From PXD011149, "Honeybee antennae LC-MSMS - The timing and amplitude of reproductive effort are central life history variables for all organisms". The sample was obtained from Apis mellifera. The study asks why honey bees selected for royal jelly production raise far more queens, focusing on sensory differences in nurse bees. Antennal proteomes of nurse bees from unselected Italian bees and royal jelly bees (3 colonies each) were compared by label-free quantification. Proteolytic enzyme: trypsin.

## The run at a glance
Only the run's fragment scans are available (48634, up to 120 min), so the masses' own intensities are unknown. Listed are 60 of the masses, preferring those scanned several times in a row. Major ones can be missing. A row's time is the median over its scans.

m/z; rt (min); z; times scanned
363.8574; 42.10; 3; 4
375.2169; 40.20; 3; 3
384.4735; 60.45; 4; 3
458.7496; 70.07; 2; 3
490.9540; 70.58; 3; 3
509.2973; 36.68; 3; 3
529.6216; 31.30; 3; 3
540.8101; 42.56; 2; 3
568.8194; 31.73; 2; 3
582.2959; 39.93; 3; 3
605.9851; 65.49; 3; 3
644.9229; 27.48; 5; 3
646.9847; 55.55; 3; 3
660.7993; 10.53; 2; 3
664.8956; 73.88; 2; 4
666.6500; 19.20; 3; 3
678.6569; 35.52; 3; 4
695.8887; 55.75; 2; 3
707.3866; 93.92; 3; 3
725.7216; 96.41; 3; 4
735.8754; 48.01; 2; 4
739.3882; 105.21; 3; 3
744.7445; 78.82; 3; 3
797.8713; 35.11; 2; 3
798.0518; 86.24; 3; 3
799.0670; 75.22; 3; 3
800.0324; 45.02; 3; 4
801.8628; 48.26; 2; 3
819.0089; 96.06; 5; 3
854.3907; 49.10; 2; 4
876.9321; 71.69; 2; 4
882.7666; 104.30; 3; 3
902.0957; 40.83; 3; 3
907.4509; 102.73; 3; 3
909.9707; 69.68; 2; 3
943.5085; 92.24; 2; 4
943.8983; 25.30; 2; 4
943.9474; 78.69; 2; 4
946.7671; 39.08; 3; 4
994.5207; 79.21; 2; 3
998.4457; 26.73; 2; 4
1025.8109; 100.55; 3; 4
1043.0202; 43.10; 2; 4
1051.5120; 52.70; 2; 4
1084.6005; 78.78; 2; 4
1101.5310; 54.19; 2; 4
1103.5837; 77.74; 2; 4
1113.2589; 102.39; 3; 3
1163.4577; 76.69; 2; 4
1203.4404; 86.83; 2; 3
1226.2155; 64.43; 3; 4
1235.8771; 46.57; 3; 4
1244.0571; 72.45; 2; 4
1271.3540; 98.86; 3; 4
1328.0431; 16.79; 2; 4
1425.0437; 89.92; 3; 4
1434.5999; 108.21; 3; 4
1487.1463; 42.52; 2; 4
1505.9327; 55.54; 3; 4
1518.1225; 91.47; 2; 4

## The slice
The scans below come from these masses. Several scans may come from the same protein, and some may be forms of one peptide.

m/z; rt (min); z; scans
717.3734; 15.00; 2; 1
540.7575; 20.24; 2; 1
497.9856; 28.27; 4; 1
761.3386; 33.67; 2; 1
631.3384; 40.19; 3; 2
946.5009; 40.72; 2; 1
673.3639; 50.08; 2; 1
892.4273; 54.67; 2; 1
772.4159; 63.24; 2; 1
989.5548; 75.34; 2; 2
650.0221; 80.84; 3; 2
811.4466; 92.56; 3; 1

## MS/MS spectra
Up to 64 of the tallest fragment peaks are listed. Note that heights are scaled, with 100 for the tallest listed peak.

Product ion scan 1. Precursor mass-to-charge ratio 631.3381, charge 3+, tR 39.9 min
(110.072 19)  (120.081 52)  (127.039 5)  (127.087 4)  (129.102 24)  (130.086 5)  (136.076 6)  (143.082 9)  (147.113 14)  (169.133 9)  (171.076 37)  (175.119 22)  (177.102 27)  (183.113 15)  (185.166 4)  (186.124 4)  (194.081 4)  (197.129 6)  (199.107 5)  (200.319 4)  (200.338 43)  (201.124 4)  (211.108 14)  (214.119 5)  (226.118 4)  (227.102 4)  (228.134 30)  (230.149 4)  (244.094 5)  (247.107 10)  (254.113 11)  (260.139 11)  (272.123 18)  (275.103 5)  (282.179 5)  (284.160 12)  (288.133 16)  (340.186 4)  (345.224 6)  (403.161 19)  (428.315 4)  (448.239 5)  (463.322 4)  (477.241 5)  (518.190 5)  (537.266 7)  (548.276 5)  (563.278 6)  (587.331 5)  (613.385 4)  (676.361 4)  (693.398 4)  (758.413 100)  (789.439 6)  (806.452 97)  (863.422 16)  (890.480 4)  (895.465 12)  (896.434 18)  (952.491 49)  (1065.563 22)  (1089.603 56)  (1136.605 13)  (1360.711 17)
Annotated peaks:
175.119 → y1 +R
477.241 → y5
548.276 → y6 +A
758.413 → y8 +PL
895.465 → y9 +H
448.239 → y9++
952.491 → y10 +G
1065.563 → y11 +L
1136.605 → y12 +A
228.134 → b2 +LN
211.108 → b2-NH3
272.123 → int VDG
282.179 → int PLA
110.072 → imm. H
Proposed sequence: LNVDGGSIALGHPLAASGSR
Match probability: 0.90
From: 3-ketoacyl-CoA thiolase, mitochondrial (408291, A0A7M7R2I6)

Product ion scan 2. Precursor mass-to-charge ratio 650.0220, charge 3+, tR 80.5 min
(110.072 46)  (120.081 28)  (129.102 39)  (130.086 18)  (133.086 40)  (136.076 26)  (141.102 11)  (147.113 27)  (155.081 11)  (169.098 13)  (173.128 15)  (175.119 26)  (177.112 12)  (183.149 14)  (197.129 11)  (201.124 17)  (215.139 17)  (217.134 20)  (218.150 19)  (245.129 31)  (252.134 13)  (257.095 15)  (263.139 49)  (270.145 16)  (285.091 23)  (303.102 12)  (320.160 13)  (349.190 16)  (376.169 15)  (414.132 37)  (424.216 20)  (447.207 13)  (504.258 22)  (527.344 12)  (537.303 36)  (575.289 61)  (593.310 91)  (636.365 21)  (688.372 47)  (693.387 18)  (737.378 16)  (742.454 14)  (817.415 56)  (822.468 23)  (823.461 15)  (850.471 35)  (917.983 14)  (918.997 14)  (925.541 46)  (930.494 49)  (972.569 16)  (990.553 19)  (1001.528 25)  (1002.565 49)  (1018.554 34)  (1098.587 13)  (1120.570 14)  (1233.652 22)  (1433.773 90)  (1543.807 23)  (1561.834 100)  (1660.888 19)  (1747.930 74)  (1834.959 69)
Annotated peaks: nothing assigned
Proposed sequence: unknown

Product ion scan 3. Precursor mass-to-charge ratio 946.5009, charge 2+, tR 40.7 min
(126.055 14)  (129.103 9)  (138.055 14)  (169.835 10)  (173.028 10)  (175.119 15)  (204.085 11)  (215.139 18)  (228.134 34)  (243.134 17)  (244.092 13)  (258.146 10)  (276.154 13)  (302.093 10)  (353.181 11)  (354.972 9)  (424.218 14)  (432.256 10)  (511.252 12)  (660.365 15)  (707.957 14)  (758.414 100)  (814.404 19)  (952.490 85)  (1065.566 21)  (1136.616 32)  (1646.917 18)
Same neutral mass as scan 1, in a different charge state. The peaks in common include scan 1's b2, y1, y8, y10, y11 and y12.
Annotated peaks:
175.119 → y1 +R
758.414 → y8
952.490 → y10 +GH
1065.566 → y11 +L
1136.616 → y12 +A
228.134 → b2 +LN
660.365 → y14-NH3++
424.218 → b4-H2O
258.146 → int GSI
Proposed sequence: LNVDGGSIALGHPLAASGSR
Match probability: 0.90
From: 3-ketoacyl-CoA thiolase, mitochondrial (408291, A0A7M7R2I6)

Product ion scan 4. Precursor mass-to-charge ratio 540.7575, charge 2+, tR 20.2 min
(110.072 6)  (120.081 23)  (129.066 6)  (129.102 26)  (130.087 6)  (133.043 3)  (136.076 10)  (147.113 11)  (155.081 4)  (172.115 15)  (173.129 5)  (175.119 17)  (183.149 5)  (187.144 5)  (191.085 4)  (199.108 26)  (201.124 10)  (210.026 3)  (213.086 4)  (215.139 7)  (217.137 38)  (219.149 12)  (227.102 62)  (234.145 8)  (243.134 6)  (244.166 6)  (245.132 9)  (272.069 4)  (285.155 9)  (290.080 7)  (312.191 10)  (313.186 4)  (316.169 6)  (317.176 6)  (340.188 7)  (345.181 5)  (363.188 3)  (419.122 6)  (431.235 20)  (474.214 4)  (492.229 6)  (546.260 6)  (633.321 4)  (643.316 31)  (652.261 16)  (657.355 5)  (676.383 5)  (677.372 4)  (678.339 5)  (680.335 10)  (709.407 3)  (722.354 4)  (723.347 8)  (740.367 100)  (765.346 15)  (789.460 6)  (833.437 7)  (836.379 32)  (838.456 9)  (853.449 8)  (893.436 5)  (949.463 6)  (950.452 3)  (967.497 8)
Annotated peaks:
147.113 → y1 +K
234.145 → y2 +S
363.188 → y3 +E
492.229 → y4 +E
652.261 → y5 +C[Carbamidomethyl]
765.346 → y6 +L
836.379 → y7 +A
949.463 → y8 +L
245.132 → b2 +ML
316.169 → b3 +A
129.102 → y1-H2O
130.087 → y1-NH3
345.181 → y3-H2O
474.214 → y4-H2O
217.137 → a2
419.122 → int C[Carbamidomethyl]EE
133.043 → imm. C(cam)
Proposed sequence: MLALC[Carbamidomethyl]EESK
Match probability: 0.99
From: Synaptosomal-associated protein (LOC411114, A0A7M7H0C4)

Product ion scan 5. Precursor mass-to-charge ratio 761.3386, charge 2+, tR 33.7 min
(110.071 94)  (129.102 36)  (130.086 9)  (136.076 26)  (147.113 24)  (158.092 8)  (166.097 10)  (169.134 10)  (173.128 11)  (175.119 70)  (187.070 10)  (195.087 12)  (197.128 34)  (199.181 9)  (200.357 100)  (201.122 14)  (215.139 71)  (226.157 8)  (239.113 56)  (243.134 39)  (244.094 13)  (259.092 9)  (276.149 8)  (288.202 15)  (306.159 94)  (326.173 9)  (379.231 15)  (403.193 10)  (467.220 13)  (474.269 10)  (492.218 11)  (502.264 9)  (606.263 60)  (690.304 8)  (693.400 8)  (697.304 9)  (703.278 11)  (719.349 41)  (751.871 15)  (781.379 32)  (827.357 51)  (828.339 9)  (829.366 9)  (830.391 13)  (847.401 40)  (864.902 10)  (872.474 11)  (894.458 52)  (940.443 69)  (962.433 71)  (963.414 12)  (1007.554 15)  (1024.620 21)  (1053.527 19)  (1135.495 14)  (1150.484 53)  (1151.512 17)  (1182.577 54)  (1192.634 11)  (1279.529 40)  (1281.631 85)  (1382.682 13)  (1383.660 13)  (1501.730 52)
Annotated peaks:
175.119 → y1 +R
306.159 → y2 +M
492.218 → y4 +AD
606.263 → y5 +N
719.349 → y6 +I
847.401 → y7 +Q
962.433 → y8 +D
1150.484 → y10 +GM
1279.529 → y11 +E
243.134 → b2 +IE
158.092 → y1-NH3
830.391 → y7-NH3
215.139 → a2
Proposed sequence: IEEGMDQINADMR
Match probability: 0.99
From: Synaptosomal-associated protein (LOC411114, A0A7M7H0C4)

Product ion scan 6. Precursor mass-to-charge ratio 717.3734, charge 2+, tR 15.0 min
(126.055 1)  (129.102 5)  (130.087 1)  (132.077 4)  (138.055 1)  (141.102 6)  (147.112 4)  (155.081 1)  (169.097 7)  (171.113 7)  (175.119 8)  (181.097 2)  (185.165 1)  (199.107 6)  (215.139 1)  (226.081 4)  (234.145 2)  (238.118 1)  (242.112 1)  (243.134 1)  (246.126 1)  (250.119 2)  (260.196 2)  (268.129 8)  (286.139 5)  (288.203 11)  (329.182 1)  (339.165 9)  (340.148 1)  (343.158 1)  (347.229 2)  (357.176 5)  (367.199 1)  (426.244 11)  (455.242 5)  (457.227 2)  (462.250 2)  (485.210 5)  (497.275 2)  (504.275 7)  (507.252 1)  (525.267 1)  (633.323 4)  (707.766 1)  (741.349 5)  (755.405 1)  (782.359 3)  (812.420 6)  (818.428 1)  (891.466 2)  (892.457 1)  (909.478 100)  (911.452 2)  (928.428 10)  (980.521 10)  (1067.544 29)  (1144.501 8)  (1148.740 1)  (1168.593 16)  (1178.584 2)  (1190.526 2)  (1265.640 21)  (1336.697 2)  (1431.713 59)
Annotated peaks:
175.119 → y1 +R
426.244 → y4 +GPP
755.405 → y7 +TVE
812.420 → y8 +G
909.478 → y9 +P
455.242 → y9++
980.521 → y10 +A
1067.544 → y11 +S
1168.593 → y12 +T
1265.640 → y13 +P
633.323 → y13++
1336.697 → y14 +A
169.097 → b2 +PA
367.199 → b4 +PT
525.267 → b6 +SA
891.466 → y9-H2O
892.457 → y9-NH3
507.252 → b6-H2O
141.102 → a2
155.081 → int PG
171.113 → int PT-CO
181.097 → int PT-H2O
199.107 → int PT
268.129 → int PTS-H2O
286.139 → int PTS
357.176 → int APTS
Proposed sequence: PAPTSAPGTVEGPPR
Match probability: 0.99
From: Synaptosomal-associated protein (LOC411114, A0A7M7H0C4)

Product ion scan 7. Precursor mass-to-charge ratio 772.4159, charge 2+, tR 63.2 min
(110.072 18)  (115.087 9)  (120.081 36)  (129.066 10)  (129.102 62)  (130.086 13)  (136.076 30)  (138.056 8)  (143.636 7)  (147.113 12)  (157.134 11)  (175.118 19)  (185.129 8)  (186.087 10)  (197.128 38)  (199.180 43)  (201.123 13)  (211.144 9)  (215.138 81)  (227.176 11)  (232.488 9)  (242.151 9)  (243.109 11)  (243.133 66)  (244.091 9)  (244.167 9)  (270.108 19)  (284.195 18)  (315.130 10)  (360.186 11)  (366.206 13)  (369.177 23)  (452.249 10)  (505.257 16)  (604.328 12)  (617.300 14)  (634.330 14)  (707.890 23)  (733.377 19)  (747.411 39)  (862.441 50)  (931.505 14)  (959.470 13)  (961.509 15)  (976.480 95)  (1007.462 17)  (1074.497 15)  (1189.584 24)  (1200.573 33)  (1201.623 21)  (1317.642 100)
Annotated peaks:
175.118 → y1 +R
634.330 → y5
747.411 → y6 +L
862.441 → y7 +D
976.480 → y8 +N
1189.584 → y10 +NV
1317.642 → y12 +GA
227.176 → b2 +IL
284.195 → b3 +G
617.300 → y5-NH3
959.470 → y8-NH3
452.249 → b5-NH3
199.180 → a2
243.109 → int GAN
Proposed sequence: ILGANVNDLIMNTR
Match probability: 0.99
From: Major royal jelly protein 5 (Mrjp5, O97432)

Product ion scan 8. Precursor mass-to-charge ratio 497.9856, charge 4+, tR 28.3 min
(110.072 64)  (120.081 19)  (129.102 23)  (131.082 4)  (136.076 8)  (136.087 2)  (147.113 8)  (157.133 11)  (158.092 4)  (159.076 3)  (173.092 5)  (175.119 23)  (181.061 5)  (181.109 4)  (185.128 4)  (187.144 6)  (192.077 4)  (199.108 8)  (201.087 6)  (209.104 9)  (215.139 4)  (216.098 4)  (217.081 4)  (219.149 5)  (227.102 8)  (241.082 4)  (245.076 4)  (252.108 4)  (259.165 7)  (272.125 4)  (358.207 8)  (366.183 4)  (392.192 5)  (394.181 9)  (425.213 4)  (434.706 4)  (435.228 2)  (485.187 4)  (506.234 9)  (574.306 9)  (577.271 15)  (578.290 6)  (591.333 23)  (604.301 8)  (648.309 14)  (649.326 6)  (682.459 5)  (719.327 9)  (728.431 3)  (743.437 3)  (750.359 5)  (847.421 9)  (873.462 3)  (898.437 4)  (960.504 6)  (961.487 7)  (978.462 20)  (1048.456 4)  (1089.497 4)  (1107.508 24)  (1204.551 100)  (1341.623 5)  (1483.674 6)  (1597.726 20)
Annotated peaks: nothing assigned
Proposed sequence: unidentified
Several fragments fit a peptide of similar m/z: ALAHNAAHPEEEEPYRR [z=4] - y1 175.119, b2 185.128, y4 591.333, y7 978.462, y8 1107.508, y10 1341.623, y13 1597.726

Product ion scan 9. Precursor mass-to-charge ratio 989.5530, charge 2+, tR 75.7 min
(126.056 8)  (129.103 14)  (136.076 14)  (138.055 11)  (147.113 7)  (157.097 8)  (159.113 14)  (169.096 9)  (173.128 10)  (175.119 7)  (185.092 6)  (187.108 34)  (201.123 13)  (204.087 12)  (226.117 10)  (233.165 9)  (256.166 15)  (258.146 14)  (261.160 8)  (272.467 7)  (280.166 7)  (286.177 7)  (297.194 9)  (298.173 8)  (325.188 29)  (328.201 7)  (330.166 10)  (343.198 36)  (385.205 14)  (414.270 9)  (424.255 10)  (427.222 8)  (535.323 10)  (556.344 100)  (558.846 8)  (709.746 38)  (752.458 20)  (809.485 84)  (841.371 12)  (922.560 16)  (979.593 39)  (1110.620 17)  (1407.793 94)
Annotated peaks:
147.113 → y1 +K
556.344 → y5
752.458 → y7 +PV
809.485 → y8 +G
922.560 → y9 +I
979.593 → y10 +G
1110.620 → y11 +M
1407.793 → y14 +PSI
187.108 → b2 +SV
286.177 → b3 +V
343.198 → b4 +G
129.103 → y1-H2O
258.146 → y2-NH3
169.096 → b2-H2O
325.188 → b4-H2O
424.255 → b5-H2O
159.113 → a2
157.097 → int VG
173.128 → int SI-CO
185.092 → int PS
201.123 → int SI
256.166 → int VVG
280.166 → int PSI-H2O
298.173 → int PSI
385.205 → int VGVE
Proposed sequence: SVVGVEPSIMGIGPVPAIQK
Match probability: 0.99
From: 3-ketoacyl-CoA thiolase, mitochondrial (408291, A0A7M7R2I6)

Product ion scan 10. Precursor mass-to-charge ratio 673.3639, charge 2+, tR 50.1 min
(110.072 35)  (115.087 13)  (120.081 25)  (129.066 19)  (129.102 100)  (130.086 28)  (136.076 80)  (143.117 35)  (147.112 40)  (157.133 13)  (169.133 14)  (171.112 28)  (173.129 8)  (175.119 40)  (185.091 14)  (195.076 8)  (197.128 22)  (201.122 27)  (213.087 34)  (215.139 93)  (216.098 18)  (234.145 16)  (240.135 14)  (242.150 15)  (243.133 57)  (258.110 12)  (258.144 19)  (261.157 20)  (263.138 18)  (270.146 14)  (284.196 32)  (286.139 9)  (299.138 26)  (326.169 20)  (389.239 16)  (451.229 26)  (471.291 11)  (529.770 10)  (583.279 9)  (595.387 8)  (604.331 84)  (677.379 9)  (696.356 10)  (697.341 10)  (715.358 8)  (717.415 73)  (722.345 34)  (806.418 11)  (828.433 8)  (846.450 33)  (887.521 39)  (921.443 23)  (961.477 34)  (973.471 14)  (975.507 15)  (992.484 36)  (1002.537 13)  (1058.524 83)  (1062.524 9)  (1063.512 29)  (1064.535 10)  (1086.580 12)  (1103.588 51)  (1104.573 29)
Annotated peaks:
147.112 → y1 +K
389.239 → y3 +IE
604.331 → y5 +SQ
717.415 → y6 +I
887.521 → y8 +GL
1002.537 → y9 +D
1103.588 → y10 +T
243.133 → b2 +LE
129.102 → y1-H2O
130.086 → y1-NH3
258.144 → y2-H2O
1086.580 → y10-NH3
326.169 → b3-H2O
215.139 → a2
284.196 → int GLI
286.139 → int DGL
Proposed sequence: LETDGLISQIEK
Match probability: 0.99
From: Rootletin isoform X1 (LOC552019, A0A7M7GMD2)

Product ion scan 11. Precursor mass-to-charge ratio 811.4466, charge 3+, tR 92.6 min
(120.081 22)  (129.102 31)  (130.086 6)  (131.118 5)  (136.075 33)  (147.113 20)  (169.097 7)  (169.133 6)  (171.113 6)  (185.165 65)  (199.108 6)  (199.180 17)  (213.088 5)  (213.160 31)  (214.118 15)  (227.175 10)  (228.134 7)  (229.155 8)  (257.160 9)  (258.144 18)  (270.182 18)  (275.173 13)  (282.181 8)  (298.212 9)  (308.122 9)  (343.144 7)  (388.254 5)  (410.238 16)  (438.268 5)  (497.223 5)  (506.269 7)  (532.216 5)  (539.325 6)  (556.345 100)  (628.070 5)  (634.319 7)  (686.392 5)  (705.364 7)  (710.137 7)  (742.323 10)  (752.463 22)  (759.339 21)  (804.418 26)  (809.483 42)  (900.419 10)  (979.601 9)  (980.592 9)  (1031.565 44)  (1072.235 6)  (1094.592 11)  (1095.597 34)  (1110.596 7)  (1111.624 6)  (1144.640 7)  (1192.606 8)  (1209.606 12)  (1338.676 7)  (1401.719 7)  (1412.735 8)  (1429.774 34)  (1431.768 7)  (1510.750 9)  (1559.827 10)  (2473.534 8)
Annotated peaks:
147.113 → y1 +K
275.173 → y2 +Q
388.254 → y3 +I
556.345 → y5 +PA
752.463 → y7 +PV
809.483 → y8 +G
979.601 → y10 +GI
1110.596 → y22++
213.160 → b2 +LV
270.182 → b3 +G
1209.606 → b12
1510.750 → b15 +IMG
129.102 → y1-H2O
130.086 → y1-NH3
257.160 → y2-H2O
258.144 → y2-NH3
539.325 → y5-NH3
185.165 → a2
169.097 → int PA
171.113 → int GI
228.134 → int GIG
282.181 → int PAI
308.122 → int GYS
410.238 → int PAIQ
136.075 → imm. Y
Proposed sequence: LVGYSVVGVEPSIMGIGPVPAIQK, carrying a sodium ion in place of a proton (+21.982 Da) at an undetermined site
Match probability: 0.40
Close rivals: something else, probability 0.60
From: 3-ketoacyl-CoA thiolase, mitochondrial (408291, A0A7M7R2I6), if the peptide is right

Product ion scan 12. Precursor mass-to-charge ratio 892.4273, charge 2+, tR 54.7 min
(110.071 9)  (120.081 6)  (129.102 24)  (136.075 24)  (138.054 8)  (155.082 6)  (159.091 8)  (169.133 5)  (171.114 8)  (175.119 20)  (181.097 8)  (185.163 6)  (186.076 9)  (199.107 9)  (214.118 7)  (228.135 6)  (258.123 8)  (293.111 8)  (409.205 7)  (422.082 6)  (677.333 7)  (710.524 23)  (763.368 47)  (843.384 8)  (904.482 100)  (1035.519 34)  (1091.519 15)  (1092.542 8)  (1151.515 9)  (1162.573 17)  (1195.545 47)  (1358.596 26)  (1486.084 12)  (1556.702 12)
Annotated peaks:
175.119 → y1 +R
904.482 → y7
1035.519 → y8 +M
1195.545 → y9 +C[Carbamidomethyl]
1358.596 → y10 +Y
1556.702 → y12 +PT
228.135 → b2 +IN
409.205 → b4-NH3
181.097 → int PT-H2O
199.107 → int PT
293.111 → int EY
136.075 → imm. Y
Proposed sequence: INPTYC[Carbamidomethyl]MPEYVIQR
Match probability: 0.90
From: Geranylgeranyl transferase type-2 subunit beta (LOC726822, A0A7M7MMN2)

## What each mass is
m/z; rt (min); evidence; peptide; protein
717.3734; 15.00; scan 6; PAPTSAPGTVEGPPR; Synaptosomal-associated protein (A0A7M7H0C4)
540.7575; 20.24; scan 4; MLALC[Carbamidomethyl]EESK; Synaptosomal-associated protein (A0A7M7H0C4)
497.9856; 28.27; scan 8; unlabelled; -
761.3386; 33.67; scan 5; IEEGMDQINADMR; Synaptosomal-associated protein (A0A7M7H0C4)
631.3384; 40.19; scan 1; LNVDGGSIALGHPLAASGSR; 3-ketoacyl-CoA thiolase, mitochondrial (A0A7M7R2I6)
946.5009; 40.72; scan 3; LNVDGGSIALGHPLAASGSR; 3-ketoacyl-CoA thiolase, mitochondrial (A0A7M7R2I6)
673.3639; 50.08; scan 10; LETDGLISQIEK; Rootletin isoform X1 (A0A7M7GMD2)
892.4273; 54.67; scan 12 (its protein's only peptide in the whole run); INPTYC[Carbamidomethyl]MPEYVIQR; Geranylgeranyl transferase type-2 subunit beta (A0A7M7MMN2) (rests on one peptide)
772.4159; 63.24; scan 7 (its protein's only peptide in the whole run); ILGANVNDLIMNTR; Mrjp5 (rests on one peptide)
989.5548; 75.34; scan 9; SVVGVEPSIMGIGPVPAIQK; 3-ketoacyl-CoA thiolase, mitochondrial (A0A7M7R2I6)
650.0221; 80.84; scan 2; unlabelled; -
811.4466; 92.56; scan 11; LVGYSVVGVEPSIMGIGPVPAIQK, carrying a sodium ion in place of a proton (+21.982 Da) at an undetermined site (only a guess); 3-ketoacyl-CoA thiolase, mitochondrial (A0A7M7R2I6), if the peptide is right

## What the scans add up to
- Scans 1, 3 and 9: 2 peptides of 3-ketoacyl-CoA thiolase, mitochondrial (408291, A0A7M7R2I6). These scans cover residues 285-304 and 343-362 of its 399 residues. Scan 11 may belong here too.
- Scans 4, 5 and 6: 3 peptides of Synaptosomal-associated protein (LOC411114, A0A7M7H0C4). These scans cover residues 2-16, 40-48 and 68-80 of its 213 residues.